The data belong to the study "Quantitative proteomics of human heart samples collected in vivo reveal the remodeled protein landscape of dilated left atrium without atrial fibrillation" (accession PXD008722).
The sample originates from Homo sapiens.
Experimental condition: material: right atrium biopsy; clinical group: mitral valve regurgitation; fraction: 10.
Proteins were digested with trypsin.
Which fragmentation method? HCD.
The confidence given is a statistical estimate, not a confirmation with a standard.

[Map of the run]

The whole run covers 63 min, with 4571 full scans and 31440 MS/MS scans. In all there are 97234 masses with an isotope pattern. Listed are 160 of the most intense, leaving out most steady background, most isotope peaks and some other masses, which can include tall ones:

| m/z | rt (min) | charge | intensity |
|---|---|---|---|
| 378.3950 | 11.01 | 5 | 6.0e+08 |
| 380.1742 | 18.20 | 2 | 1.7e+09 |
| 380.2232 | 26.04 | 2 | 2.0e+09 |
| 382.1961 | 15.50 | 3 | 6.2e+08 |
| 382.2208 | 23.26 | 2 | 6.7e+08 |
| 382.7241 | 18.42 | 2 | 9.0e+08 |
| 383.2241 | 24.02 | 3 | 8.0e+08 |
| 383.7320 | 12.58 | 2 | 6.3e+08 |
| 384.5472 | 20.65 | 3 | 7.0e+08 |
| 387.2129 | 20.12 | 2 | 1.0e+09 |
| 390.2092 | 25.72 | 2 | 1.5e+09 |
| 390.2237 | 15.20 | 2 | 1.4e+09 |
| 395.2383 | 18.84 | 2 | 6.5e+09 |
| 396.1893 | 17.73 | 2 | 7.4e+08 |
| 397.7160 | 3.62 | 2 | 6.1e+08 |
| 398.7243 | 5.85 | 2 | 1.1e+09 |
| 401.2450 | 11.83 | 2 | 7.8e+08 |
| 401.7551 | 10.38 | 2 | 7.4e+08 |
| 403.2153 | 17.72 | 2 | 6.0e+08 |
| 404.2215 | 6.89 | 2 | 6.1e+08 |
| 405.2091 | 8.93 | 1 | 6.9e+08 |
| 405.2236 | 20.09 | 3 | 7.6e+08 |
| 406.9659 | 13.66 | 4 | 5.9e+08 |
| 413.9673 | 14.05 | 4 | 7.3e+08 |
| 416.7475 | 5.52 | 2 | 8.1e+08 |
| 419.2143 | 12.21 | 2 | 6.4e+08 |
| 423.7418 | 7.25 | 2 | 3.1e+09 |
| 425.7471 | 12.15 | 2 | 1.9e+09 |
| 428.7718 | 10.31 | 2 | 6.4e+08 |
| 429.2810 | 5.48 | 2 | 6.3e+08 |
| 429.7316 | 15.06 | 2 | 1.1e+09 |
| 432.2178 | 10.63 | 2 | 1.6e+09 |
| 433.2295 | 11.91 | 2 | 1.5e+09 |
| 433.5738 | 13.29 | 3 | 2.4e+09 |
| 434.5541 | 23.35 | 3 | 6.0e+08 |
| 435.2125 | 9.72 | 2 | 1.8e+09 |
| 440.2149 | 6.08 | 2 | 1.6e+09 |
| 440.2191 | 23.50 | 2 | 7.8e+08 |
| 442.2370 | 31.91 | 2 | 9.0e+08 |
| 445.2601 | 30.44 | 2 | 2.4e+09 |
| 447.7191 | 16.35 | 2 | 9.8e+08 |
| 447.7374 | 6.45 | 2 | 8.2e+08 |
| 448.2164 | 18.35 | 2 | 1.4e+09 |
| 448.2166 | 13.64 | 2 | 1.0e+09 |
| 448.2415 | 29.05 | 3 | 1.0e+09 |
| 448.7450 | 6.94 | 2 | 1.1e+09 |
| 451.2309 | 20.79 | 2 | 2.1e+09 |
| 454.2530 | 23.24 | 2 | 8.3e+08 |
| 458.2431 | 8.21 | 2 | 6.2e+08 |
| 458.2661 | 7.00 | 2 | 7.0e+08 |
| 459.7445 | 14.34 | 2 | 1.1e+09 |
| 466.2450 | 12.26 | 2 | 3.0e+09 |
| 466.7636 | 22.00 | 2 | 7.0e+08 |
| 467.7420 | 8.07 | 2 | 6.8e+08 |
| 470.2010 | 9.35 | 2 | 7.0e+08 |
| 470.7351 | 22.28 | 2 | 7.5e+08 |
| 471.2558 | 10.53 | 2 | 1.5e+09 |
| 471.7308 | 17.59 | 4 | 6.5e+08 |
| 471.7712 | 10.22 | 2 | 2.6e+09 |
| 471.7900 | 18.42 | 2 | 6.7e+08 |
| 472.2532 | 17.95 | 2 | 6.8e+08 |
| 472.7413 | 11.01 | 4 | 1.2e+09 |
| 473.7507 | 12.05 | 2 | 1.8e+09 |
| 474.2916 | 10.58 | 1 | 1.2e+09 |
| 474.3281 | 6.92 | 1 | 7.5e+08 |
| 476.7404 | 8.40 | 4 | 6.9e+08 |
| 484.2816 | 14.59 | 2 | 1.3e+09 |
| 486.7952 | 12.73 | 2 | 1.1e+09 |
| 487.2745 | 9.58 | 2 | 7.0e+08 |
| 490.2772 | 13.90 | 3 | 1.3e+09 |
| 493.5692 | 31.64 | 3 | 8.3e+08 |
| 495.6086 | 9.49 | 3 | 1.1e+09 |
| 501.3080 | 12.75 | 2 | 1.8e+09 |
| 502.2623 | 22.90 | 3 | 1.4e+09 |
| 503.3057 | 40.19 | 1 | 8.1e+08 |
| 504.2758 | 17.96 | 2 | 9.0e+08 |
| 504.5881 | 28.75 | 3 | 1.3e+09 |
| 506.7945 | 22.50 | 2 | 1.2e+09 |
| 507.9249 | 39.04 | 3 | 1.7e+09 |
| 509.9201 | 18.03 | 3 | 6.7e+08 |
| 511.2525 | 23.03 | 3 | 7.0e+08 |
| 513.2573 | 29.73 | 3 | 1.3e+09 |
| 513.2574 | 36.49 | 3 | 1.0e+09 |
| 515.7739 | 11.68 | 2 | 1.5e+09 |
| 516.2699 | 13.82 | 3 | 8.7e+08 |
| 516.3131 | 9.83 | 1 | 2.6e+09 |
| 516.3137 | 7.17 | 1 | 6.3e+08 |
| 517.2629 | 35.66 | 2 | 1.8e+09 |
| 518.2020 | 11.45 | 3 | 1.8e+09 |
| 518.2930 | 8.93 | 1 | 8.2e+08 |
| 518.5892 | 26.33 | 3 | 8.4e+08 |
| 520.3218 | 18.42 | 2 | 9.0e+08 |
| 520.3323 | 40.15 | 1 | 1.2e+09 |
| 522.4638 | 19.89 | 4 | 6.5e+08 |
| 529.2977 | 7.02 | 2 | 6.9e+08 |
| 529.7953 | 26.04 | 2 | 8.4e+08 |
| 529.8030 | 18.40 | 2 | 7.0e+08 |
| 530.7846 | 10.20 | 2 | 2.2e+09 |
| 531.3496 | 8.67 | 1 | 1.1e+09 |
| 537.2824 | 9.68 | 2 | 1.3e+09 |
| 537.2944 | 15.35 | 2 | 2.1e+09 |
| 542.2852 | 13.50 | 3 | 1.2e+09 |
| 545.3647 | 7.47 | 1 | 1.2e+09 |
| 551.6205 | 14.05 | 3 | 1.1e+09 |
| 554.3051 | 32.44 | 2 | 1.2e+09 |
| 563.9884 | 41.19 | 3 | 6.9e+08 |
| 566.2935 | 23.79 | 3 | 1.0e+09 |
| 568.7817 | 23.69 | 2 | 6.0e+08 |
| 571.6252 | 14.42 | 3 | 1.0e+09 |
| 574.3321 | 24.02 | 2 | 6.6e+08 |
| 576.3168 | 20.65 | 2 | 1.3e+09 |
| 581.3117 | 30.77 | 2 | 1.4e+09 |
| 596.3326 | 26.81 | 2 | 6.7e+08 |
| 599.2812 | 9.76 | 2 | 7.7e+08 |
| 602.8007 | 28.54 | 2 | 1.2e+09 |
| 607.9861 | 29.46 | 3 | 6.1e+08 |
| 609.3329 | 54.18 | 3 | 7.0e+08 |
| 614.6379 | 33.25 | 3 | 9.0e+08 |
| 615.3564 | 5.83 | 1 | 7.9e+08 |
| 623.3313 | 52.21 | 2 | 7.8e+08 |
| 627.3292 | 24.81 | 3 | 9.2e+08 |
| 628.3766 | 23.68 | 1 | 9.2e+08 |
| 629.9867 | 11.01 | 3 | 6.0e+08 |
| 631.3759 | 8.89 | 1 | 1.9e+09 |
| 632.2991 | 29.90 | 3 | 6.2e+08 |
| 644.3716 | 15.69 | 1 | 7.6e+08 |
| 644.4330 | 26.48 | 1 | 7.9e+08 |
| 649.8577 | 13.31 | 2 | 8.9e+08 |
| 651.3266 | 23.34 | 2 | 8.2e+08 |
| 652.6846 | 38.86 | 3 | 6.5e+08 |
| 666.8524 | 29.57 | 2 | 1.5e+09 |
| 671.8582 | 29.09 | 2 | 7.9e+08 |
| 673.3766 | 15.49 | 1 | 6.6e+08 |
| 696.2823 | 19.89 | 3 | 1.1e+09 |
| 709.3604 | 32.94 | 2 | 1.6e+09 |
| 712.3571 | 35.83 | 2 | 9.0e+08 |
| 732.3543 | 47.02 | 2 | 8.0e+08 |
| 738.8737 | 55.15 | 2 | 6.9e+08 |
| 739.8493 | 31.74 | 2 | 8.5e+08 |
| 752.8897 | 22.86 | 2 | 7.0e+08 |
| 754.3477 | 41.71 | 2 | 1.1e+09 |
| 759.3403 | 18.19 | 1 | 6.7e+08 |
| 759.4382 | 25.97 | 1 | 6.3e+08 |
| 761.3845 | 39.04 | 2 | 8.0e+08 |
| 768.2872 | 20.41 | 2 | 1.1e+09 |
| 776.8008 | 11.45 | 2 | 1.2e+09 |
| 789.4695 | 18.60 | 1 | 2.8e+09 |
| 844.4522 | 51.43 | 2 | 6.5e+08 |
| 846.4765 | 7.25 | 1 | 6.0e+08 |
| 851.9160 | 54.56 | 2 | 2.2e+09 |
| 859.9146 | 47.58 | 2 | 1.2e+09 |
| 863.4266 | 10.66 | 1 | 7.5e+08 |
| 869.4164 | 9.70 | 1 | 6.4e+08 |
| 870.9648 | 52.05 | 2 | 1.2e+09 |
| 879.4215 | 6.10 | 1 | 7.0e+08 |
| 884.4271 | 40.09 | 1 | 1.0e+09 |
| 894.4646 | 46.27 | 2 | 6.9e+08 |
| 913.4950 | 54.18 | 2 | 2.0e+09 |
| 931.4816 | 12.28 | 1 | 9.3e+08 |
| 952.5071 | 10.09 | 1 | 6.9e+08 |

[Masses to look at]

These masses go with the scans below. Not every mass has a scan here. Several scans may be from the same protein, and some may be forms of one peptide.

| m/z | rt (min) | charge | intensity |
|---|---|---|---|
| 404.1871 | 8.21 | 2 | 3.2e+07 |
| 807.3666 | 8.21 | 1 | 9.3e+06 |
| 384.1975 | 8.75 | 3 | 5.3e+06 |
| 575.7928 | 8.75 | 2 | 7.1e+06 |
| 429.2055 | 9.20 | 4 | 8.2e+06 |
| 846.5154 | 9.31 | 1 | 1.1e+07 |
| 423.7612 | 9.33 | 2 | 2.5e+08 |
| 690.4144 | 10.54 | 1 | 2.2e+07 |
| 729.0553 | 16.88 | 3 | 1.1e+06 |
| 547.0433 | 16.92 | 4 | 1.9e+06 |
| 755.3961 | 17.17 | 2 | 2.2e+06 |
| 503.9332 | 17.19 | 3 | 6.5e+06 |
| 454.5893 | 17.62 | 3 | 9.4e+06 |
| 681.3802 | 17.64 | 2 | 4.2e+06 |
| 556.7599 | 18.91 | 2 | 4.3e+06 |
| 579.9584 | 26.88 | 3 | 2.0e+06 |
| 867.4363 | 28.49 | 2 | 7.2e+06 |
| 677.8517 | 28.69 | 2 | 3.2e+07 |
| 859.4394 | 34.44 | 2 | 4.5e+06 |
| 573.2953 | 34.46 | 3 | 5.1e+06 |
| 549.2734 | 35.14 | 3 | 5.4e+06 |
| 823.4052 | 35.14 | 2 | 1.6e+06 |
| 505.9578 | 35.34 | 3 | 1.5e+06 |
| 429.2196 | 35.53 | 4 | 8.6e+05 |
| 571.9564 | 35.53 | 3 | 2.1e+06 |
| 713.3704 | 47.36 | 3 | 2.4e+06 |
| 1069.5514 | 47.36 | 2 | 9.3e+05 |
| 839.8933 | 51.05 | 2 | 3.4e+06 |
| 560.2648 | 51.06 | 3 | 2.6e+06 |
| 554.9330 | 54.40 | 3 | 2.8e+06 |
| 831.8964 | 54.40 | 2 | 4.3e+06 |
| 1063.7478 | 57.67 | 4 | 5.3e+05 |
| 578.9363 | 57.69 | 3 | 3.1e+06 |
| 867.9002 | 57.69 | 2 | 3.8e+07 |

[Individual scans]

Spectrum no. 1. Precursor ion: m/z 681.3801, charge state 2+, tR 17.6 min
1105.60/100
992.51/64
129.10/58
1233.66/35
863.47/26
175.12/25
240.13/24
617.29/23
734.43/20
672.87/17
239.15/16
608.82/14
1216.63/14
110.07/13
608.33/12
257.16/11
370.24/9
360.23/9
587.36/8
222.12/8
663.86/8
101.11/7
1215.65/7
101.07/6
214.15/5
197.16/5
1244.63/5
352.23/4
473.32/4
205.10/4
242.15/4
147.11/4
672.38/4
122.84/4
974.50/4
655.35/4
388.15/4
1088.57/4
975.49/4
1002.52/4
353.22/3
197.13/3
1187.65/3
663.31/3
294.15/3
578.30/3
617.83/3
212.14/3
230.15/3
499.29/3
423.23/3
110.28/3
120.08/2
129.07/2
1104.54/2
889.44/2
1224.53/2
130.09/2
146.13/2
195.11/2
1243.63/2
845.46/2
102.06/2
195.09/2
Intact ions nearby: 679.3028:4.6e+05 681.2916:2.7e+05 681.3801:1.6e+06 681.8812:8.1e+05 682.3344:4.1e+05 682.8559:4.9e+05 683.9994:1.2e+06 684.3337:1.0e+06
Explained peaks: 175.12 (y1 +R), 360.23 (y3 +GK), 473.32 (y4 +I), 587.36 (y5 +N), 734.43 (y6 +F), 863.47 (y7 +E), 992.51 (y8 +E), 1105.60 (y9 +I), 1233.66 (y10 +Q), 257.16 (b2 +KQ), 370.24 (b3 +I), 499.29 (b4 +E), 889.44 (b7 +EFN), 1002.52 (b8 +I), 1187.65 (b10 +GK), 845.46 (y7-H2O), 423.23 (y7-H2O++), 974.50 (y8-H2O), 975.49 (y8-NH3), 1088.57 (y9-NH3), 1215.65 (y10-H2O), 1216.63 (y10-NH3), 608.33 (y10-H2O++), 608.82 (y10-NH3++), 239.15 (b2-H2O), 240.13 (b2-NH3), 352.23 (b3-H2O), 353.22 (b3-NH3), 101.11 (a1), 672.87 (parent-NH3++), 214.15 (int(QI-CO)), 242.15 (int(QI)), 101.07 (immonium Q), 102.06 (immonium E), 120.08 (immonium F)
Likeliest peptide: KQIEEFNIGKR
How sure: high
Other candidates: -

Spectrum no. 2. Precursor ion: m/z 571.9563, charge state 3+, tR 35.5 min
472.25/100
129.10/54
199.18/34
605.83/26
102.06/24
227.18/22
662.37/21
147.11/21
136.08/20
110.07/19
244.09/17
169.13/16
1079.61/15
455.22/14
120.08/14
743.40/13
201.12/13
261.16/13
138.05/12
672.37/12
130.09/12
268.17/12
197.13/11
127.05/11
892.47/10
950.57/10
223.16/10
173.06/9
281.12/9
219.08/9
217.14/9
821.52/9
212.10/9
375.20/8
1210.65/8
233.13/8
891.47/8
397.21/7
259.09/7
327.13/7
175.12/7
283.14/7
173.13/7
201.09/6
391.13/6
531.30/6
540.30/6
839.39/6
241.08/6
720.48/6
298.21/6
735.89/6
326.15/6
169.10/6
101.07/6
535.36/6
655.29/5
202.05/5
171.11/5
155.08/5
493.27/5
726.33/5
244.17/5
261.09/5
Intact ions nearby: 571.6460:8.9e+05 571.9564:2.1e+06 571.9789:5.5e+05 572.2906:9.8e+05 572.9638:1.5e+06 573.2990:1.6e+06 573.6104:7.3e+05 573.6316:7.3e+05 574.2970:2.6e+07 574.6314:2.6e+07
Explained peaks: 147.11 (y1 +K), 535.36 (y4 +IFK), 720.48 (y6 +GK), 821.52 (y7 +T), 950.57 (y8 +E), 1079.61 (y9 +E), 540.30 (y9++), 1210.65 (y10 +M), 605.83 (y10++), 662.37 (y11++ +I), 735.89 (y12++ +M[Oxidation]), 173.06 (b2 +GD), 244.09 (b3 +A), 391.13 (b4 +M[Oxidation]), 129.10 (y1-H2O), 130.09 (y1-NH3), 531.30 (y9-H2O++), 327.13 (b4-CH4SO), 102.06 (immonium E), 120.08 (immonium F)
Likeliest peptide: GDAM[Oxidation]IMEETGKIFKK
How sure: high
Other candidates: -

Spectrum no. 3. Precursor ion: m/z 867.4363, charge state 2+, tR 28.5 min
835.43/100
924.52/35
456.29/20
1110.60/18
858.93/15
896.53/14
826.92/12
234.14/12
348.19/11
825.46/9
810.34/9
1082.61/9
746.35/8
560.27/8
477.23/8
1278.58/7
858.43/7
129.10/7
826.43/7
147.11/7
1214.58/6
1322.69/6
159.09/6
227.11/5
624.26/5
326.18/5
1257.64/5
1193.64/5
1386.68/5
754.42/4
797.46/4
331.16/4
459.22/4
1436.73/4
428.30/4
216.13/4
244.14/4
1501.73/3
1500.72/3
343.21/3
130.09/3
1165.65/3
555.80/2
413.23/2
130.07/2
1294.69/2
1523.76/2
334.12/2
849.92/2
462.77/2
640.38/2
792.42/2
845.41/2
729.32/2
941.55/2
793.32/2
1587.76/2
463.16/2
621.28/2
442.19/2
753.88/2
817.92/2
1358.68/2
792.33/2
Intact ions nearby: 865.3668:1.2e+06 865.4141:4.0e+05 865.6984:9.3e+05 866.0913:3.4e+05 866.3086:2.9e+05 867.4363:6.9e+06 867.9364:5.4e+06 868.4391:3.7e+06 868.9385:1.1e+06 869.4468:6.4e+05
Explained peaks: 147.11 (y1 +K), 234.14 (y2 +S), 348.19 (y3 +N), 477.23 (y4 +E), 624.26 (y5 +M[Oxidation]), 810.34 (y6 +W), 1278.58 (y11), 244.14 (b2 +SR), 343.21 (b3 +V), 456.29 (b4 +L), 640.38 (b6 +PS), 754.42 (b7 +N), 825.46 (b8 +A), 413.23 (b8++), 924.52 (b9 +V), 462.77 (b9++), 1110.60 (b10 +W), 555.80 (b10++), 1257.64 (b11 +M[Oxidation]), 1386.68 (b12 +E), 1500.72 (b13 +N), 1587.76 (b14 +S), 129.10 (y1-H2O), 130.09 (y1-NH3), 216.13 (y2-H2O), 331.16 (y3-NH3), 459.22 (y4-H2O), 560.27 (y5-CH4SO), 746.35 (y6-CH4SO), 792.33 (y6-H2O), 793.32 (y6-NH3), 845.41 (y7-CH4SO), 1214.58 (y11-CH4SO), 227.11 (b2-NH3), 326.18 (b3-NH3), 1193.64 (b11-CH4SO), 1322.69 (b12-CH4SO), 1436.73 (b13-CH4SO), 1523.76 (b14-CH4SO), 428.30 (a4), 797.46 (a8), 896.53 (a9), 1082.61 (a10), 1358.68 (a12), 835.43 (parent-CH4SO++), 858.43 (parent-H2O++), 858.93 (parent-NH3++), 334.12 (int(WM[Oxidation])), 463.16 (int(WM[Oxidation]E)), 159.09 (immonium W), 1501.73 (b13 iso1)
Likeliest peptide: SRVLPSNAVWM[Oxidation]ENSK
How sure: high
Other candidates: -

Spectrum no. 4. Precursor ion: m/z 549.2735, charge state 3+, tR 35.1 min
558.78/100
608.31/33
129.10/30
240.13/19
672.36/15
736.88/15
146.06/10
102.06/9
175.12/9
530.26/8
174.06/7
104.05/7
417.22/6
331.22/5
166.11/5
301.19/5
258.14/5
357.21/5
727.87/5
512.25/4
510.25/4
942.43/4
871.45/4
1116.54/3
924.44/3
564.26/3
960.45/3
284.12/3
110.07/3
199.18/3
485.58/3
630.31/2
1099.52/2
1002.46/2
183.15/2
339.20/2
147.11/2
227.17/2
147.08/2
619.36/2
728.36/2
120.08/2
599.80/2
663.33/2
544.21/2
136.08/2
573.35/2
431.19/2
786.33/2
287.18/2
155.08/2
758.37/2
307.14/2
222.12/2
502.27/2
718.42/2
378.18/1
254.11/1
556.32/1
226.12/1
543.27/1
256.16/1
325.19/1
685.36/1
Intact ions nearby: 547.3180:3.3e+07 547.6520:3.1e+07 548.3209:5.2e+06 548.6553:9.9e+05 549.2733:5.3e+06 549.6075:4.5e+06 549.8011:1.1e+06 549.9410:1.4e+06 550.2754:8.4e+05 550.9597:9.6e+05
Explained peaks: 175.12 (y1 +R), 331.22 (y2 +R), 166.11 (y2++), 573.35 (y4 +IE), 287.18 (y4++), 417.22 (y6++ +ME), 510.25 (y8++ +GE), 1116.54 (y9 +P), 558.78 (y9++), 608.31 (y10++ +V), 672.36 (y11++ +K), 736.88 (y12++ +E), 174.06 (b1 +[Acetyl]-M), 431.19 (b3 +EK), 530.26 (b4 +V), 222.12 (y3-NH3++), 556.32 (y4-NH3), 685.36 (y5-NH3), 1002.46 (y8-NH3), 1099.52 (y9-NH3), 599.80 (y10-NH3++), 727.87 (y12-H2O++), 728.36 (y12-NH3++), 512.25 (b4-H2O), 146.06 (a1), 502.27 (a4), 543.27 (parent-H2O+++), 155.08 (int(PG)), 240.13 (int(EK-H2O)), 258.14 (int(EK)), 284.12 (int(PGE)), 339.20 (int(EKV-H2O)), 357.21 (int(EKV)), 544.21 (int(PGEME)), 102.06 (immonium E), 104.05 (immonium M)
Likeliest peptide: [Acetyl]-MEKVPGEMEIERR
How sure: high
Other candidates: -
Likely also present: SSGGFVWAC[Carbamidomethyl]K (2+), giving 147.11 (y1), 307.14 (y2), 378.18 (y3), 564.26 (y4), 663.33 (y5), 924.44 (y8)

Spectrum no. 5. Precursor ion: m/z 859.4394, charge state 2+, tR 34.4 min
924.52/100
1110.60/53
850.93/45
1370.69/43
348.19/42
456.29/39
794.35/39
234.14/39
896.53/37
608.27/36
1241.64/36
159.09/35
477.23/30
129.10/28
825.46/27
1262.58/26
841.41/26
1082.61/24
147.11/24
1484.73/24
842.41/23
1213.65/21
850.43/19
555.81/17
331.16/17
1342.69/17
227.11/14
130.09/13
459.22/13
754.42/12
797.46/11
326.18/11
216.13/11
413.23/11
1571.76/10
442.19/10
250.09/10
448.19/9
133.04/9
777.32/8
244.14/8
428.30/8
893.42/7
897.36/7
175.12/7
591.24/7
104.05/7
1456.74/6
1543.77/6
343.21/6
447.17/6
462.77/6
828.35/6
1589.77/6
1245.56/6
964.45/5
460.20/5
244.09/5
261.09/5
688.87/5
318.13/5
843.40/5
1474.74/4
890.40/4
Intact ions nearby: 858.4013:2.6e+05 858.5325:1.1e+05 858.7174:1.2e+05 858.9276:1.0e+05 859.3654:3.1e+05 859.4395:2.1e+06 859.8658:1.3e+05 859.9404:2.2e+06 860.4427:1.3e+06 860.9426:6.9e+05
Relative to scan 3, this peptide measures about 15.99 Da lighter. Recurring here: that scan's b9, b9++, b10, b10++, y1, y2, y3 and y4. Moved by the same mass: scan 3's b11 to 1241.64, b12 to 1370.69, b13 to 1484.73, b14 to 1571.76, y5 to 608.27.
Explained peaks: 147.11 (y1 +K), 234.14 (y2 +S), 348.19 (y3 +N), 477.23 (y4 +E), 608.27 (y5 +M), 794.35 (y6 +W), 893.42 (y7 +V), 964.45 (y8 +A), 1262.58 (y11 +PSN), 1474.74 (y13 +VL), 244.14 (b2 +SR), 343.21 (b3 +V), 456.29 (b4 +L), 754.42 (b7 +PSN), 825.46 (b8 +A), 413.23 (b8++), 924.52 (b9 +V), 462.77 (b9++), 1110.60 (b10 +W), 555.81 (b10++), 1241.64 (b11 +M), 1370.69 (b12 +E), 1484.73 (b13 +N), 1571.76 (b14 +S), 129.10 (y1-H2O), 130.09 (y1-NH3), 216.13 (y2-H2O), 331.16 (y3-NH3), 459.22 (y4-H2O), 460.20 (y4-NH3), 591.24 (y5-NH3), 777.32 (y6-NH3), 1245.56 (y11-NH3), 1456.74 (y13-H2O), 227.11 (b2-NH3), 326.18 (b3-NH3), 428.30 (a4), 797.46 (a8), 896.53 (a9), 1082.61 (a10), 1213.65 (a11), 1342.69 (a12), 1543.77 (a14), 850.43 (parent-H2O++), 850.93 (parent-NH3++), 244.09 (int(EN)), 261.09 (int(ME)), 318.13 (int(WM)), 447.17 (int(WME)), 104.05 (immonium M), 159.09 (immonium W)
Likeliest peptide: SRVLPSNAVWMENSK
How sure: high
Other candidates: -

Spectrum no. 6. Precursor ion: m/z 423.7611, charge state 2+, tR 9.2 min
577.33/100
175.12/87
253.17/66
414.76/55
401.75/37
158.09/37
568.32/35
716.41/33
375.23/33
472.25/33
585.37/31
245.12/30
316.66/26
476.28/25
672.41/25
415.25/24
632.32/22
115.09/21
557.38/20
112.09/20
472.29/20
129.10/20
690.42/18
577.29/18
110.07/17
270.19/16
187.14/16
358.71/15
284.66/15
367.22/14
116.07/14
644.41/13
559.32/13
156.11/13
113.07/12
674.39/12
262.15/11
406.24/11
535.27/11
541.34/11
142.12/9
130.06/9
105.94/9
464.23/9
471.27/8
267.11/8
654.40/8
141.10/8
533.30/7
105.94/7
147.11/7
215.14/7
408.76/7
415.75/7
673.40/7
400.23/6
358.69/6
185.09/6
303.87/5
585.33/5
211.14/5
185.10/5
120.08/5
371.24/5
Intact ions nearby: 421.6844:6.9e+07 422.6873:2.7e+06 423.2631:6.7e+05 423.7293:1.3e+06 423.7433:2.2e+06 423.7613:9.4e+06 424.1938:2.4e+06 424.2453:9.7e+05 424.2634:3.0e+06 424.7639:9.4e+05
Explained peaks: 175.12 (y1 +R), 262.15 (y2 +S), 375.23 (y3 +I), 476.28 (y4 +T), 577.33 (y5 +T), 367.22 (y6++ +R), 270.19 (b2 +LR), 371.24 (b3 +T), 472.29 (b4 +T), 585.37 (b5 +I), 672.41 (b6 +S), 158.09 (y1-NH3), 245.12 (y2-NH3), 559.32 (y5-H2O), 716.41 (y6-NH3), 358.71 (y6-NH3++), 253.17 (b2-NH3), 557.38 (a5), 644.41 (a6), 414.76 (parent-H2O++), 187.14 (int(TI-CO)), 215.14 (int(TI)), 112.09 (immonium R-NH3)
Likeliest peptide: LRTTISR
How sure: high
Other candidates: -

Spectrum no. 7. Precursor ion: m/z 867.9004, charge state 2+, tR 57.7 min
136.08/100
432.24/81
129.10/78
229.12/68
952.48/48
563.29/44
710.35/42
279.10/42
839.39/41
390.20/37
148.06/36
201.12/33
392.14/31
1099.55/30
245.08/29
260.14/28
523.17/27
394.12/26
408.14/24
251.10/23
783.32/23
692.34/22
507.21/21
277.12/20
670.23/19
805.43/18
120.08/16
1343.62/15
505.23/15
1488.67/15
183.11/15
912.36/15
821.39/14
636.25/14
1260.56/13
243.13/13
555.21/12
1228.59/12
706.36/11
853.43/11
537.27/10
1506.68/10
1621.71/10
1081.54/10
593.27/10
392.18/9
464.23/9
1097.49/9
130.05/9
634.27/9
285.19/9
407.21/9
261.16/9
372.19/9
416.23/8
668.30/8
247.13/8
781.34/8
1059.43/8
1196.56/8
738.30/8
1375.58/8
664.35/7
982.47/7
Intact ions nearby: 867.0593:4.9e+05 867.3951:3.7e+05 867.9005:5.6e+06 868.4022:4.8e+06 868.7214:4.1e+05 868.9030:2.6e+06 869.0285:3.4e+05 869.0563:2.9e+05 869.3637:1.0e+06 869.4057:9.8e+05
Explained peaks: 148.06 (y1 +E), 247.13 (y2 +V), 432.24 (y4 +KG), 563.29 (y5 +M), 710.35 (y6 +F), 839.39 (y7 +E), 952.48 (y8 +L), 1099.55 (y9 +F), 1228.59 (y10 +E), 1343.62 (y11 +D), 1506.68 (y12 +Y), 1621.71 (y13 +D), 229.12 (b2 +ID), 392.18 (b3 +Y), 507.21 (b4 +D), 636.25 (b5 +E), 783.32 (b6 +F), 1488.67 (b12), 130.05 (y1-H2O), 692.34 (y6-H2O), 821.39 (y7-H2O), 1081.54 (y9-H2O), 201.12 (a2), 243.13 (int(LE)), 245.08 (int(DE)), 251.10 (int(DY-CO)), 260.14 (int(MK)), 261.16 (int(FL)), 277.12 (int(EF)), 279.10 (int(DY)), 285.19 (int(KGV)), 372.19 (int(EFL-H2O)), 390.20 (int(EFL)), 392.14 (int(DEF)), 394.12 (int(DYD)), 407.21 (int(FMK)), 408.14 (int(YDE)), 416.23 (int(MKGV)), 464.23 (int(FMKG)), 505.23 (int(DEFL)), 523.17 (int(DYDE)), 537.27 (int(FLEF)), 555.21 (int(YDEF)), 120.08 (immonium F), 136.08 (immonium Y)
Likeliest peptide: IDYDEFLEFMKGVE
How sure: high
Other candidates: -

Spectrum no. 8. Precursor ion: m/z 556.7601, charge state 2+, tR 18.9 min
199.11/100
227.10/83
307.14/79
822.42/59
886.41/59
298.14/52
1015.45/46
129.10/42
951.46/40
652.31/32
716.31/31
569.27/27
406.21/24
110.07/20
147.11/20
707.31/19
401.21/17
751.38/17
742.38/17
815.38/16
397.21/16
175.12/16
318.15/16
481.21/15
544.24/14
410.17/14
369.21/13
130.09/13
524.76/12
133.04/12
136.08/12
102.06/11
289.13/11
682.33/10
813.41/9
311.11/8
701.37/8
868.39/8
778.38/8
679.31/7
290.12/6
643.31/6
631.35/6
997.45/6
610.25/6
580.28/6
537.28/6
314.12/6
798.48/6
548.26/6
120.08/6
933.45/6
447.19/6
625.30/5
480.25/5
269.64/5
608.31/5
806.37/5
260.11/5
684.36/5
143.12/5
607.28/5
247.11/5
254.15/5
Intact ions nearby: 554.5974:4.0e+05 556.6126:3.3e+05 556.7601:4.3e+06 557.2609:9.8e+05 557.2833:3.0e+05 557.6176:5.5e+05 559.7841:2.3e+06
Explained peaks: 147.11 (y1 +K), 307.14 (y2 +C[Carbamidomethyl]), 406.21 (y3 +V), 569.27 (y4 +Y), 716.31 (y5 +M[Oxidation]), 815.38 (y6 +V), 886.41 (y7 +A), 1015.45 (y8 +E), 227.10 (b2 +PE), 298.14 (b3 +A), 397.21 (b4 +V), 544.24 (b5 +M[Oxidation]), 707.31 (b6 +Y), 806.37 (b7 +V), 129.10 (y1-H2O), 130.09 (y1-NH3), 289.13 (y2-H2O), 290.12 (y2-NH3), 652.31 (y5-CH4SO), 751.38 (y6-CH4SO), 822.42 (y7-CH4SO), 951.46 (y8-CH4SO), 997.45 (y8-H2O), 480.25 (b5-CH4SO), 643.31 (b6-CH4SO), 742.38 (b7-CH4SO), 199.11 (a2), 369.21 (a4), 679.31 (a6), 778.38 (a7), 524.76 (parent-CH4SO++), 247.11 (int(VM[Oxidation])), 260.11 (int(VC[Carbamidomethyl])), 311.11 (int(M[Oxidation]Y)), 318.15 (int(AVM[Oxidation])), 410.17 (int(VM[Oxidation]Y)), 447.19 (int(EAVM[Oxidation])), 481.21 (int(AVM[Oxidation]Y)), 102.06 (immonium E), 133.04 (immonium C(cam)), 136.08 (immonium Y)
Likeliest peptide: PEAVM[Oxidation]YVC[Carbamidomethyl]K
How sure: high
Other candidates: -

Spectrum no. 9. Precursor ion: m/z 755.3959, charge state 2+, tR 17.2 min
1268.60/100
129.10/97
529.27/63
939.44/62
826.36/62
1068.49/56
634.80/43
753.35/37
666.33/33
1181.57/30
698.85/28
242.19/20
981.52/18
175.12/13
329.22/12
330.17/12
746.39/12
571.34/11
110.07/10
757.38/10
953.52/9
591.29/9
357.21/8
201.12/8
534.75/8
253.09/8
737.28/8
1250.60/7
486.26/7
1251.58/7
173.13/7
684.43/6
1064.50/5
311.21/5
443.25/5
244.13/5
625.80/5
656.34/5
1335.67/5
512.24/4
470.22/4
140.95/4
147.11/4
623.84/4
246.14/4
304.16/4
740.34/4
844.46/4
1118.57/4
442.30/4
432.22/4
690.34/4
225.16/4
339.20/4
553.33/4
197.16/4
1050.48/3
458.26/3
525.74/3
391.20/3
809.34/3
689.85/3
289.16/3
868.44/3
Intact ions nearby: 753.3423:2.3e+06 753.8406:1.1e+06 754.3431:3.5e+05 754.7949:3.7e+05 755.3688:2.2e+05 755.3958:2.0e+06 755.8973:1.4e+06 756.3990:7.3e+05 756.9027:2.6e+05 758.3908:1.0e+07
Explained peaks: 175.12 (y1 +R), 304.16 (y2 +E), 432.22 (y3 +Q), 529.27 (y4 +P), 666.33 (y5 +H), 826.36 (y6 +C[Carbamidomethyl]), 939.44 (y7 +I), 470.22 (y7++), 1068.49 (y8 +E), 534.75 (y8++), 1181.57 (y9 +L), 591.29 (y9++), 1268.60 (y10 +S), 634.80 (y10++), 698.85 (y11++ +K), 242.19 (b2 +LK), 329.22 (b3 +S), 442.30 (b4 +L), 571.34 (b5 +E), 684.43 (b6 +I), 844.46 (b7 +C[Carbamidomethyl]), 981.52 (b8 +H), 1335.67 (b11 +PQE), 512.24 (y4-NH3), 809.34 (y6-NH3), 1050.48 (y8-H2O), 525.74 (y8-H2O++), 1250.60 (y10-H2O), 1251.58 (y10-NH3), 625.80 (y10-H2O++), 689.85 (y11-H2O++), 690.34 (y11-NH3++), 225.16 (b2-NH3), 311.21 (b3-H2O), 553.33 (b5-H2O), 953.52 (a8), 746.39 (parent-H2O++), 173.13 (int(SL-CO)), 201.12 (int(SL)), 330.17 (int(SLE)), 443.25 (int(SLEI)), 458.26 (int(KSLE)), 110.07 (immonium H)
Likeliest peptide: LKSLEIC[Carbamidomethyl]HPQER
How sure: high
Other candidates: -

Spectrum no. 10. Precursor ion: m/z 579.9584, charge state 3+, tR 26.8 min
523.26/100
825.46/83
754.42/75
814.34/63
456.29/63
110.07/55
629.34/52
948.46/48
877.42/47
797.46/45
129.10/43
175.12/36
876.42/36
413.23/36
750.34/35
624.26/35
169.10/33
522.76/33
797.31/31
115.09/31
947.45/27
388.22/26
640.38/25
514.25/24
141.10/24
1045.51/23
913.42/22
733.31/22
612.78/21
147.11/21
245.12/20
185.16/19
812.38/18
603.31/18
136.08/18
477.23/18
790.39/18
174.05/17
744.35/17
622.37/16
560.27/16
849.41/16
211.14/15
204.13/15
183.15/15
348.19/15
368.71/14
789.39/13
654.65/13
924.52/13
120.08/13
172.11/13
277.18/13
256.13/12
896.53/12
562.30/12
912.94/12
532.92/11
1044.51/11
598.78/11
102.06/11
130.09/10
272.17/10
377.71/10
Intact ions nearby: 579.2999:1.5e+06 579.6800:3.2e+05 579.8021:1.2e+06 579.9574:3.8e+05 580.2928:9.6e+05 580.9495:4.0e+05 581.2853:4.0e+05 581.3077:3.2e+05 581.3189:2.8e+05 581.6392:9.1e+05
Compared with scan 3, the neutral mass is about 4.00 Da heavier. Recurring here: scan 3's b7, b8, b8++, b9, y1, y3, y4 and y5. Moved by the same mass: that scan's y6 to 814.34.
Explained peaks: 147.11 (y1 +K), 348.19 (y3 +NS), 477.23 (y4 +E), 624.26 (y5 +M[Oxidation]), 814.34 (y6 +W[Trp->Kynurenin]), 172.11 (b3++ +SRV), 456.29 (b4 +L), 277.18 (b5++ +P), 640.38 (b6 +S), 754.42 (b7 +N), 377.71 (b7++), 825.46 (b8 +A), 413.23 (b8++), 924.52 (b9 +V), 129.10 (y1-H2O), 130.09 (y1-NH3), 560.27 (y5-CH4SO), 750.34 (y6-CH4SO), 797.31 (y6-NH3), 849.41 (y7-CH4SO), 622.37 (b6-H2O), 368.71 (b7-H2O++), 744.35 (b13-NH3++), 797.46 (a8), 896.53 (a9), 102.06 (immonium E)
Likeliest peptide: SRVLPSNAVW[Trp->Kynurenin]M[Oxidation]ENSK
How sure: fairly high
Other candidates: -

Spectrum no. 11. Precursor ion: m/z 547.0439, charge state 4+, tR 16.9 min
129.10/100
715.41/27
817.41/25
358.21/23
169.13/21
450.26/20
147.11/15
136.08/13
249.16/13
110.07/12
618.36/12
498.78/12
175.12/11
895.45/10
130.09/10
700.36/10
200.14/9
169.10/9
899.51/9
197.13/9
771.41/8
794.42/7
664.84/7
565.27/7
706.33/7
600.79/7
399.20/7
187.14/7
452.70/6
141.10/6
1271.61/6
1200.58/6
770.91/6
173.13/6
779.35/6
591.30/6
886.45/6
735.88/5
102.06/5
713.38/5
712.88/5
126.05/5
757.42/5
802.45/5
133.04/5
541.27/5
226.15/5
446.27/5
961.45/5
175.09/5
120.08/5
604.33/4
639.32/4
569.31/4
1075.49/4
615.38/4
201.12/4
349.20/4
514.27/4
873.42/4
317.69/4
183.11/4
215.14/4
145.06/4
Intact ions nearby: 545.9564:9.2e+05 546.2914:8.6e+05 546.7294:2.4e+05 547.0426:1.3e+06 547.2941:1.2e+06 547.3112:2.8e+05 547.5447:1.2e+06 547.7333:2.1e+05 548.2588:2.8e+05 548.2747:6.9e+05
Explained peaks: 147.11 (y1 +K), 446.27 (y4 +GNK), 183.11 (y5+++ +T), 618.36 (y6 +A), 715.41 (y7 +P), 358.21 (y7++), 712.88 (y15++), 794.42 (y16++ +Y), 895.45 (y17++ +W[Oxidation]), 200.14 (b2 +AK), 664.84 (b12++), 700.36 (b13++ +A), 735.88 (b14++ +A), 129.10 (y1-H2O), 130.09 (y1-NH3), 349.20 (y7-H2O++), 886.45 (y17-H2O++), 514.27 (b9-H2O++), 399.20 (int(PVW[Oxidation])), 569.31 (int(PATGNK)), 136.08 (immonium Y), 713.38 (y15++ iso1)
Likeliest peptide: AKPVW[Oxidation]YAGRDPAAAPATGNKK
How sure: fairly high
Other candidates: -

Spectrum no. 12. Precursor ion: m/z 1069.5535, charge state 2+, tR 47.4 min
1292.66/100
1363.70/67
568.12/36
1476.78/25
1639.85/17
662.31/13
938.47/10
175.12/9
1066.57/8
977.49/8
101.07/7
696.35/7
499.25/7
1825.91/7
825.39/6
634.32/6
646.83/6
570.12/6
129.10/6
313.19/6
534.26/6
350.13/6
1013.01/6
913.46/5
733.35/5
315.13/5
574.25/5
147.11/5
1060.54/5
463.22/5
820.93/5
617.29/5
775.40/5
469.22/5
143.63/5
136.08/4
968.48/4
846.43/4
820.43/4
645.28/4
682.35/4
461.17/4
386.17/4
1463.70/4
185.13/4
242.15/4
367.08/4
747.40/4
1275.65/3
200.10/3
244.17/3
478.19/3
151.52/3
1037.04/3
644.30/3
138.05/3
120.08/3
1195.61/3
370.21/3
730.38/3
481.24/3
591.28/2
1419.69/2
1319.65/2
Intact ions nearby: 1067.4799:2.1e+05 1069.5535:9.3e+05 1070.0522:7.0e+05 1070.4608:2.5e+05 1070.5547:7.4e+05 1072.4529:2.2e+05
Explained peaks: 175.12 (y1 +R), 469.22 (y3 +YM), 696.35 (y5 +NI), 825.39 (y6 +E), 938.47 (y7 +I), 1066.57 (y8 +K), 1195.61 (y9 +E), 1292.66 (y10 +P), 646.83 (y10++), 1363.70 (y11 +A), 682.35 (y11++), 1476.78 (y12 +I), 1639.85 (y13 +Y), 820.43 (y13++), 1825.91 (y15 +GE), 913.46 (y15++), 977.49 (y16++ +Q), 1013.01 (y17++ +A), 185.13 (b2 +LA), 313.19 (b3 +Q), 370.21 (b4 +G), 499.25 (b5 +E), 662.31 (b6 +Y), 775.40 (b7 +I), 846.43 (b8 +A), 1275.65 (y10-NH3), 730.38 (y12-NH3++), 968.48 (y16-H2O++), 481.24 (b5-H2O), 644.30 (b6-H2O), 645.28 (b6-NH3), 634.32 (a6), 747.40 (a7), 1060.54 (parent-H2O++), 200.10 (int(AQ)), 315.13 (int(QGE)), 350.13 (int(GEY)), 386.17 (int(AQGE)), 463.22 (int(GEYI)), 478.19 (int(QGEY)), 101.07 (immonium Q), 136.08 (immonium Y), 820.93 (y13++ iso1)
Likeliest peptide: LAQGEYIAPEKIENIYMR
How sure: high
Other candidates: -

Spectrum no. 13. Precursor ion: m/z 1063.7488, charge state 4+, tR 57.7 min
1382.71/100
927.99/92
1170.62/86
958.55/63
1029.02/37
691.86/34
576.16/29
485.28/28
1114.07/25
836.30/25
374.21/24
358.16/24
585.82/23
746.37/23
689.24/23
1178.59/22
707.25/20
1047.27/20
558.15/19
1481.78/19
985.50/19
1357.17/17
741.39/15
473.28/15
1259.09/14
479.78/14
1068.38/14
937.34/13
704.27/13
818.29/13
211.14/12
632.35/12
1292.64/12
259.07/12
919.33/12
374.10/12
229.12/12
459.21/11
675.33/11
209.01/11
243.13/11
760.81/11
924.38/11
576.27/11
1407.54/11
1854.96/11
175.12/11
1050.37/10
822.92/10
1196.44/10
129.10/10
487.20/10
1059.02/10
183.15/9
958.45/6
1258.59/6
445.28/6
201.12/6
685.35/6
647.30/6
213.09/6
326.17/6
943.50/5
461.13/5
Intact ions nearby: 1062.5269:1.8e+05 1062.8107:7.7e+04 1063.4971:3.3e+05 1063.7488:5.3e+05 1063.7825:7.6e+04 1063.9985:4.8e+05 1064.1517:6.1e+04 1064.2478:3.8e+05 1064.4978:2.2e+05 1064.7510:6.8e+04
Explained peaks: 175.12 (y1 +R), 485.28 (y4 +PVN), 632.35 (y5 +F), 958.55 (y8 +PTK), 479.78 (y8++), 1170.62 (y10 +PD), 585.82 (y10++), 1382.71 (y12 +PD), 691.86 (y12++), 1481.78 (y13 +V), 741.39 (y13++), 822.92 (y14++ +Y), 1854.96 (y16 +PL), 927.99 (y16++), 985.50 (y17++ +D), 1029.02 (y18++ +S), 1114.07 (y20++ +VA), 1178.59 (y21++ +E), 1292.64 (y23++ +DL), 1357.17 (y24++ +E), 707.25 (b6), 836.30 (b7 +E), 937.34 (b8 +T), 1068.38 (b9 +M), 1196.44 (b10 +Q), 213.09 (b2-CH4SO), 259.07 (b2-H2O), 374.10 (b3-H2O), 461.13 (b4-H2O), 576.16 (b5-H2O), 689.24 (b6-H2O), 818.29 (b7-H2O), 919.33 (b8-H2O), 1050.37 (b9-H2O), 1407.54 (b12-H2O), 183.15 (int(PL-CO)), 201.12 (int(DI-CO)), 211.14 (int(PL)), 229.12 (int(DI)), 243.13 (int(IE)), 326.17 (int(DPL)), 358.16 (int(DIE)), 374.21 (int(PLY)), 459.21 (int(DIET)), 473.28 (int(PLYV)), 487.20 (int(EDLE)), 685.35 (int(PLYVPD))
Likeliest peptide: EM[Oxidation]DSDIETMQQTIEDLEVASDPLYVPDPDPTKFPVNR with an M+1 precursor
How sure: high
Other candidates: -

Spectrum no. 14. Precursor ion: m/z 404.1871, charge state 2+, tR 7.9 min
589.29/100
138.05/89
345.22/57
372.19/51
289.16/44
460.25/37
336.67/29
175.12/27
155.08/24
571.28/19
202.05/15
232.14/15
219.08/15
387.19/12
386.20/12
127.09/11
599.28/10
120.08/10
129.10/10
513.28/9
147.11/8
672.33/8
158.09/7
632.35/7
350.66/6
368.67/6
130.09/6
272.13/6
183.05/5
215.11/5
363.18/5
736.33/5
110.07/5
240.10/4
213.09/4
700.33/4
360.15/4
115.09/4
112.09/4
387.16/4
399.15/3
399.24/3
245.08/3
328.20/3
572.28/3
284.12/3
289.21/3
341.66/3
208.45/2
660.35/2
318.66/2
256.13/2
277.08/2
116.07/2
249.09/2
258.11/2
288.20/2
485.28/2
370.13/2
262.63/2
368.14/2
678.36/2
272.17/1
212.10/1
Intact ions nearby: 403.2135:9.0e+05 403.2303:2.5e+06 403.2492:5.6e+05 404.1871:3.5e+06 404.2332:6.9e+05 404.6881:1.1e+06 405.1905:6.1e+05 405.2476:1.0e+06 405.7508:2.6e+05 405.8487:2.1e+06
Explained peaks: 175.12 (y1 +R), 232.14 (y2 +G), 345.22 (y3 +L), 460.25 (y4 +D), 589.29 (y5 +E), 736.33 (y6 +M[Oxidation]), 368.67 (y6++), 219.08 (b2 +AM[Oxidation]), 158.09 (y1-NH3), 215.11 (y2-NH3), 328.20 (y3-NH3), 571.28 (y5-H2O), 672.33 (y6-CH4SO), 336.67 (y6-CH4SO++), 360.15 (y6-NH3++), 155.08 (b2-CH4SO), 284.12 (b3-CH4SO), 399.15 (b4-CH4SO), 372.19 (parent-CH4SO++), 112.09 (immonium R-NH3)
Likeliest peptide: AM[Oxidation]EDLGR
How sure: high
Other candidates: -

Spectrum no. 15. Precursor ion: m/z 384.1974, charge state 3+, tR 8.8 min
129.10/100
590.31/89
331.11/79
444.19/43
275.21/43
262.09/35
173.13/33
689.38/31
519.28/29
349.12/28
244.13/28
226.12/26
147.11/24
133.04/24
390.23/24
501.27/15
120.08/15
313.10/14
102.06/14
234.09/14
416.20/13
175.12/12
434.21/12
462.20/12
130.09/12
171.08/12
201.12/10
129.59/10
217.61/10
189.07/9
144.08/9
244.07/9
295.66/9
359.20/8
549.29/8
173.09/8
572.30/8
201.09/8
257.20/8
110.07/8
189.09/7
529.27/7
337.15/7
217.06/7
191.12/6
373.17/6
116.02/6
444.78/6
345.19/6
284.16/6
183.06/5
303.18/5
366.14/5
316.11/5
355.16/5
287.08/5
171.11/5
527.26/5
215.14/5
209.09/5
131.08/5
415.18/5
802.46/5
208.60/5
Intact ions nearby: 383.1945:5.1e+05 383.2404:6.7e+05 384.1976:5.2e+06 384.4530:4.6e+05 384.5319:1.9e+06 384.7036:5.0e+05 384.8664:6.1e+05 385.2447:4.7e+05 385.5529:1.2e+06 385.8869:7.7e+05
Explained peaks: 147.11 (y1 +K), 275.21 (y2 +K), 390.23 (y3 +D), 519.28 (y4 +E), 590.31 (y5 +A), 295.66 (y5++), 689.38 (y6 +V), 345.19 (y6++), 802.46 (y7 +I), 262.09 (b2 +C[Carbamidomethyl]T), 349.12 (b3 +S), 462.20 (b4 +I), 129.10 (y1-H2O), 130.09 (y1-NH3), 257.20 (y2-H2O), 129.59 (y2-NH3++), 501.27 (y4-H2O), 572.30 (y5-H2O), 244.07 (b2-H2O), 331.11 (b3-H2O), 444.19 (b4-H2O), 133.04 (a1), 234.09 (a2), 434.21 (a4), 171.08 (int(TS-H2O)), 171.11 (int(VA)), 173.09 (int(AE-CO)), 173.13 (int(SI-CO)), 189.09 (int(TS)), 201.09 (int(AE)), 201.12 (int(SI)), 244.13 (int(DK)), 316.11 (int(AED)), 355.16 (int(EDK-H2O)), 373.17 (int(EDK)), 415.18 (int(VAED)), 102.06 (immonium E)
Likeliest peptide: C[Carbamidomethyl]TSIVAEDKK
How sure: high
Other candidates: -

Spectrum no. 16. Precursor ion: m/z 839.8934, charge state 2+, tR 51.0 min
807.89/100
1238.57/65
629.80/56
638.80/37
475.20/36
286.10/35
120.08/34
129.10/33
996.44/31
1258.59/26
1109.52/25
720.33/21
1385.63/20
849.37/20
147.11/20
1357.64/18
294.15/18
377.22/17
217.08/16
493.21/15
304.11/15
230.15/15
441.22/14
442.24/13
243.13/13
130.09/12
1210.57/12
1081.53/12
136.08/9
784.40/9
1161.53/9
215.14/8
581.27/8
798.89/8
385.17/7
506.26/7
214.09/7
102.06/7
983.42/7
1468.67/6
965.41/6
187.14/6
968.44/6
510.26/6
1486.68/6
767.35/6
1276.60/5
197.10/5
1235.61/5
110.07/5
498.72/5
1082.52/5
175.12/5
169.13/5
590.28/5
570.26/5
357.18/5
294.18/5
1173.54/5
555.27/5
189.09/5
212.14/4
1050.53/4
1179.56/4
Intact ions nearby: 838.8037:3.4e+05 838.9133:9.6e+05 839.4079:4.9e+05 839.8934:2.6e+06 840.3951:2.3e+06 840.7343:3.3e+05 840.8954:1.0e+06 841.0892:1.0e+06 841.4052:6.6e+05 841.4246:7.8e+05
Explained peaks: 147.11 (y1 +K), 294.15 (y2 +M[Oxidation]), 441.22 (y3 +F), 570.26 (y4 +E), 442.24 (b4), 720.33 (b6 +YD), 849.37 (b7 +E), 996.44 (b8 +F), 498.72 (b8++), 1109.52 (b9 +L), 555.27 (b9++), 1238.57 (b10 +E), 1385.63 (b11 +F), 129.10 (y1-H2O), 130.09 (y1-NH3), 230.15 (y2-CH4SO), 377.22 (y3-CH4SO), 506.26 (y4-CH4SO), 1173.54 (y9-CH4SO), 197.10 (b2-NH3), 1468.67 (b12-CH4SO), 968.44 (a8), 1081.53 (a9), 1210.57 (a10), 1357.64 (a11), 807.89 (parent-CH4SO++), 102.06 (immonium E), 120.08 (immonium F), 136.08 (immonium Y)
Likeliest peptide: GRIDYDEFLEFM[Oxidation]K
How sure: high
Other candidates: -

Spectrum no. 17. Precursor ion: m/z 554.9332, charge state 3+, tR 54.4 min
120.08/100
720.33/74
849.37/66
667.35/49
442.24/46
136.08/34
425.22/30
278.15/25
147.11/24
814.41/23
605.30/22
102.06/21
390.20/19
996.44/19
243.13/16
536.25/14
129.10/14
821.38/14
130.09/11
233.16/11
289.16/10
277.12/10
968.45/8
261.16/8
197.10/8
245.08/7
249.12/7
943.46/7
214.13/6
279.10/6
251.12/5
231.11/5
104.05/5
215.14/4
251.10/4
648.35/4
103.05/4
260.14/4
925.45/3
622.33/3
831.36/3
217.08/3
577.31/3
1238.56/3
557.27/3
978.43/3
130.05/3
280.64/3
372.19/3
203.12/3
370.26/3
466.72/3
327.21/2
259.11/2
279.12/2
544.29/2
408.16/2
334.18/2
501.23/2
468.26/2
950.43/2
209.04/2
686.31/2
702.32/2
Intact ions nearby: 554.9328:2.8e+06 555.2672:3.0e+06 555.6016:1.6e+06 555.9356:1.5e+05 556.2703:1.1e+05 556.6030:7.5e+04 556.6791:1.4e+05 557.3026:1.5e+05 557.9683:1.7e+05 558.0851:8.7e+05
Against scan 16, the neutral mass is about 15.99 Da lighter. Shared peaks include scan 16's b4, b6, b7, b8, b10 and y1. Moved by the same mass: scan 16's y2 to 278.15, y3 to 425.22.
Explained peaks: 147.11 (y1 +K), 278.15 (y2 +M), 425.22 (y3 +F), 667.35 (y5 +LE), 334.18 (y5++), 814.41 (y6 +F), 943.46 (y7 +E), 214.13 (b2 +GR), 327.21 (b3 +I), 442.24 (b4 +D), 605.30 (b5 +Y), 720.33 (b6 +D), 849.37 (b7 +E), 996.44 (b8 +F), 1238.56 (b10 +LE), 129.10 (y1-H2O), 130.09 (y1-NH3), 260.14 (y2-H2O), 536.25 (y4-H2O), 925.45 (y7-H2O), 197.10 (b2-NH3), 702.32 (b6-H2O), 831.36 (b7-H2O), 978.43 (b8-H2O), 577.31 (a5), 821.38 (a7), 968.45 (a8), 215.14 (int(LE-CO)), 217.08 (int(DE-CO)), 233.16 (int(FL-CO)), 243.13 (int(LE)), 245.08 (int(DE)), 249.12 (int(EF-CO)), 251.10 (int(DY-CO)), 251.12 (int(FM-CO)), 259.11 (int(EF-H2O)), 261.16 (int(FL)), 277.12 (int(EF)), 279.10 (int(DY)), 279.12 (int(FM)), 372.19 (int(EFL-H2O)), 390.20 (int(EFL)), 408.16 (int(EFM)), 102.06 (immonium E), 104.05 (immonium M), 120.08 (immonium F), 136.08 (immonium Y)
Likeliest peptide: GRIDYDEFLEFMK
How sure: high
Other candidates: -

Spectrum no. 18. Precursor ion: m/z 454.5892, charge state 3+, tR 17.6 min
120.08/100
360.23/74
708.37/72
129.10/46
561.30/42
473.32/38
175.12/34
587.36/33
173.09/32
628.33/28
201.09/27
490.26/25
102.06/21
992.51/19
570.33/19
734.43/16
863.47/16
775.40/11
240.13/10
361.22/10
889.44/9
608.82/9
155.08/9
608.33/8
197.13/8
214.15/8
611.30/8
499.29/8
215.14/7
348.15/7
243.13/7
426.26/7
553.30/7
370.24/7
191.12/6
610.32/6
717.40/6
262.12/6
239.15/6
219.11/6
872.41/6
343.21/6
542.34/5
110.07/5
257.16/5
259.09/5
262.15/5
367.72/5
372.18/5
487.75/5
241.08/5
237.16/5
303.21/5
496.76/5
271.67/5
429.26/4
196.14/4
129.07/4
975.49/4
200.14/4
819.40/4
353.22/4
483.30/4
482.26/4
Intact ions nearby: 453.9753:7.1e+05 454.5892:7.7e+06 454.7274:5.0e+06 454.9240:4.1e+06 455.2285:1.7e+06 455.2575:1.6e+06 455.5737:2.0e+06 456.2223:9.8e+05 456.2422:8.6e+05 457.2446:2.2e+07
Same neutral mass as scan 1, at another charge and at about the same time. Recurring here: scan 1's b7, y1, y3, y4, y5, y6, y7 and y8.
Explained peaks: 175.12 (y1 +R), 303.21 (y2 +K), 360.23 (y3 +G), 473.32 (y4 +I), 237.16 (y4++), 587.36 (y5 +N), 734.43 (y6 +F), 367.72 (y6++), 863.47 (y7 +E), 992.51 (y8 +E), 496.76 (y8++), 553.30 (y9++ +I), 257.16 (b2 +KQ), 370.24 (b3 +I), 499.29 (b4 +E), 628.33 (b5 +E), 775.40 (b6 +F), 889.44 (b7 +N), 343.21 (y3-NH3), 570.33 (y5-NH3), 717.40 (y6-NH3), 975.49 (y8-NH3), 487.75 (y8-H2O++), 608.33 (y10-H2O++), 608.82 (y10-NH3++), 239.15 (b2-H2O), 240.13 (b2-NH3), 120.08 (b2-H2O++), 353.22 (b3-NH3), 482.26 (b4-NH3), 610.32 (b5-H2O), 611.30 (b5-NH3), 872.41 (b7-NH3), 215.14 (int(IE-CO)), 241.08 (int(EE-H2O)), 243.13 (int(IE)), 259.09 (int(EE)), 262.12 (int(FN)), 372.18 (int(IEE)), 102.06 (immonium E)
Likeliest peptide: KQIEEFNIGKR
How sure: high
Other candidates: -

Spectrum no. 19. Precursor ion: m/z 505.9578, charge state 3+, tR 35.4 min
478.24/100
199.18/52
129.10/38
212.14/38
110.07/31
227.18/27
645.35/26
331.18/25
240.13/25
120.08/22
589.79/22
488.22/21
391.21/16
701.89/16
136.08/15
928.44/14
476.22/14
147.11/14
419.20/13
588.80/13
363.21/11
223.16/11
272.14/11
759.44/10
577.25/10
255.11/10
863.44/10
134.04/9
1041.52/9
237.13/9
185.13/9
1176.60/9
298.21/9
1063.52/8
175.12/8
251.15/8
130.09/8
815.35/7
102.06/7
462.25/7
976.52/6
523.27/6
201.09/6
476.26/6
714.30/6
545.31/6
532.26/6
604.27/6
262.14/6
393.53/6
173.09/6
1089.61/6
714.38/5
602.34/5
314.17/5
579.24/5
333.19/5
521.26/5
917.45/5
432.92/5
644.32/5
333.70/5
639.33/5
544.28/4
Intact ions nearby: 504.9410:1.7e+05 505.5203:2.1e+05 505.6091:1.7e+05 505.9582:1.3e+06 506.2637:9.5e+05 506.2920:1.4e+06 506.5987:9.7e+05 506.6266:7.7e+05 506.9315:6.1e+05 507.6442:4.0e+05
Explained peaks: 175.12 (y1 +R), 462.25 (y3 +TW), 1176.60 (y8), 588.80 (y8++), 645.35 (y9++ +L), 701.89 (y10++ +I), 227.18 (b2 +II), 199.18 (a2)
Likeliest peptide: IILRVWWSTWR
How sure: medium
Other candidates: -

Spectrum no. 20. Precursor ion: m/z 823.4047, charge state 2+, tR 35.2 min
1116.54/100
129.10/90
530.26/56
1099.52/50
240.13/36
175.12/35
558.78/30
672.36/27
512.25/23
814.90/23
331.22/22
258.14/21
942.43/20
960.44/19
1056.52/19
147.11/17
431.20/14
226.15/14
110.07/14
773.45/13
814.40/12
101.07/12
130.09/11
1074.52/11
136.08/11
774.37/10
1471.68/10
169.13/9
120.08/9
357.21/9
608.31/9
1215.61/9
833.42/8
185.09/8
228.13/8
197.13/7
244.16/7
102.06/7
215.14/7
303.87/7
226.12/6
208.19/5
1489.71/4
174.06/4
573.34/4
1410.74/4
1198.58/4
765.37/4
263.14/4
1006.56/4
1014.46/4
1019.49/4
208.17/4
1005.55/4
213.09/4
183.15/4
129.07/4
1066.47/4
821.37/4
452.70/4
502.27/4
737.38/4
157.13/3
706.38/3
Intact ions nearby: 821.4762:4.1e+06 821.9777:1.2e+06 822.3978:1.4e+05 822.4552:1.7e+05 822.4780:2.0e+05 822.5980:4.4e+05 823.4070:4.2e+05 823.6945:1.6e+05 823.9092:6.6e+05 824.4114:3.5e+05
Same neutral mass as scan 4, at another charge and at about the same time. Recurring here: that scan's b4, y1, y2, y4, y9, y9++, y10++ and y11++.
Explained peaks: 175.12 (y1 +R), 331.22 (y2 +R), 573.34 (y4 +IE), 833.42 (y6 +ME), 1019.49 (y8 +GE), 1116.54 (y9 +P), 558.78 (y9++), 1215.61 (y10 +V), 608.31 (y10++), 672.36 (y11++ +K), 174.06 (b1 +[Acetyl]-M), 431.20 (b3 +EK), 530.26 (b4 +V), 1471.68 (b12), 1099.52 (y9-NH3), 1198.58 (y10-NH3), 512.25 (b4-H2O), 502.27 (a4), 814.40 (parent-H2O++), 814.90 (parent-NH3++), 169.13 (int(VP-CO)), 197.13 (int(VP)), 240.13 (int(EK-H2O)), 258.14 (int(EK)), 357.21 (int(EKV)), 102.06 (immonium E)
Likeliest peptide: [Acetyl]-MEKVPGEMEIERR
How sure: high
Other candidates: -

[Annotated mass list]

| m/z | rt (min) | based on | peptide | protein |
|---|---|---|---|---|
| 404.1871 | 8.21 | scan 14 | AM[Oxidation]EDLGR | ACSL1 |
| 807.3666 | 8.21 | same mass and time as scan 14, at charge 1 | AM[Oxidation]EDLGR | ACSL1 |
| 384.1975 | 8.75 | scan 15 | C[Carbamidomethyl]TSIVAEDKK | ASAH1 |
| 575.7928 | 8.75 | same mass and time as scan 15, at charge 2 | C[Carbamidomethyl]TSIVAEDKK | ASAH1 |
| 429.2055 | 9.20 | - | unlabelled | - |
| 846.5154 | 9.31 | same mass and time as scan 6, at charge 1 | LRTTISR | OGDH |
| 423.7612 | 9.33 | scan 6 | LRTTISR | OGDH |
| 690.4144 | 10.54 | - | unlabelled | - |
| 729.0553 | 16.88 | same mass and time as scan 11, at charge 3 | AKPVW[Oxidation]YAGRDPAAAPATGNKK | OGDH |
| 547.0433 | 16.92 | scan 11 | AKPVW[Oxidation]YAGRDPAAAPATGNKK | OGDH |
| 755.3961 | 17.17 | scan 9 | LKSLEIC[Carbamidomethyl]HPQER | ACOT9 |
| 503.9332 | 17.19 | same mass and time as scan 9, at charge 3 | LKSLEIC[Carbamidomethyl]HPQER | ACOT9 |
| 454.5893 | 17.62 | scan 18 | KQIEEFNIGKR | MRPS9 |
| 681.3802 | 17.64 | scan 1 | KQIEEFNIGKR | MRPS9 |
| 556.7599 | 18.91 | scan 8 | PEAVM[Oxidation]YVC[Carbamidomethyl]K | OGDH |
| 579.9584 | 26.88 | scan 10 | SRVLPSNAVW[Trp->Kynurenin]M[Oxidation]ENSK | ACOT9 |
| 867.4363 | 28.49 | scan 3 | SRVLPSNAVWM[Oxidation]ENSK | ACOT9 |
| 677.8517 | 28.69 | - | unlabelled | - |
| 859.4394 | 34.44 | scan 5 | SRVLPSNAVWMENSK | ACOT9 |
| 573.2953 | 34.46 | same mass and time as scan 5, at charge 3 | SRVLPSNAVWMENSK | ACOT9 |
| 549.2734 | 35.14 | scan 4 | [Acetyl]-MEKVPGEMEIERR | CYGB |
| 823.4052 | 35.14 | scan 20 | [Acetyl]-MEKVPGEMEIERR | CYGB |
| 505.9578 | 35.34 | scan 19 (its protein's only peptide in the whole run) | IILRVWWSTWR (uncertain) | SFI1, if the peptide is right (rests on one peptide) |
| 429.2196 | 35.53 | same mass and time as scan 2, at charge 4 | GDAM[Oxidation]IMEETGKIFKK | PA2G4 |
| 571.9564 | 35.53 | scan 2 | GDAM[Oxidation]IMEETGKIFKK | PA2G4 |
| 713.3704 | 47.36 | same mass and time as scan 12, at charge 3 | LAQGEYIAPEKIENIYMR | ACSL1 |
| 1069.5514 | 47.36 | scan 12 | LAQGEYIAPEKIENIYMR | ACSL1 |
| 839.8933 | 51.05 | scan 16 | GRIDYDEFLEFM[Oxidation]K | TNNC1 |
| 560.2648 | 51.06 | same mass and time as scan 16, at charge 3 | GRIDYDEFLEFM[Oxidation]K | TNNC1 |
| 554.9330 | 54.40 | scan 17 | GRIDYDEFLEFMK | TNNC1 |
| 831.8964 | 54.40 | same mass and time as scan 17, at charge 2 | GRIDYDEFLEFMK | TNNC1 |
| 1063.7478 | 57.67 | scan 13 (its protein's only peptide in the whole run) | EM[Oxidation]DSDIETMQQTIEDLEVASDPLYVPDPDPTKFPVNR with an M+1 precursor | APPL1 (rests on one peptide) |
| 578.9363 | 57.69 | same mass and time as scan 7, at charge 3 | IDYDEFLEFMKGVE | TNNC1 |
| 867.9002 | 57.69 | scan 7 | IDYDEFLEFMKGVE | TNNC1 |

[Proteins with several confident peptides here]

- Scans 3, 5, 9 and 10: 2 peptides of Acyl-coenzyme A thioesterase 9, mitochondrial (ACOT9, Q9Y305). These scans cover residues 278-304 of its 439 residues.
- Scans 6, 8 and 11: 3 peptides of 2-oxoglutarate dehydrogenase complex component E1 (OGDH, Q02218). These scans cover residues 480-488 and 973-1000 of its 1023 residues.
- Scans 7, 16 and 17: 2 peptides of Troponin C, slow skeletal and cardiac muscles (TNNC1, P63316). These scans cover residues 146-161 of its 161 residues.
- Scans 12 and 14: 2 peptides of Long-chain-fatty-acid--CoA ligase 1 (ACSL1, P33121). These scans cover residues 250-256 and 562-579 of its 698 residues.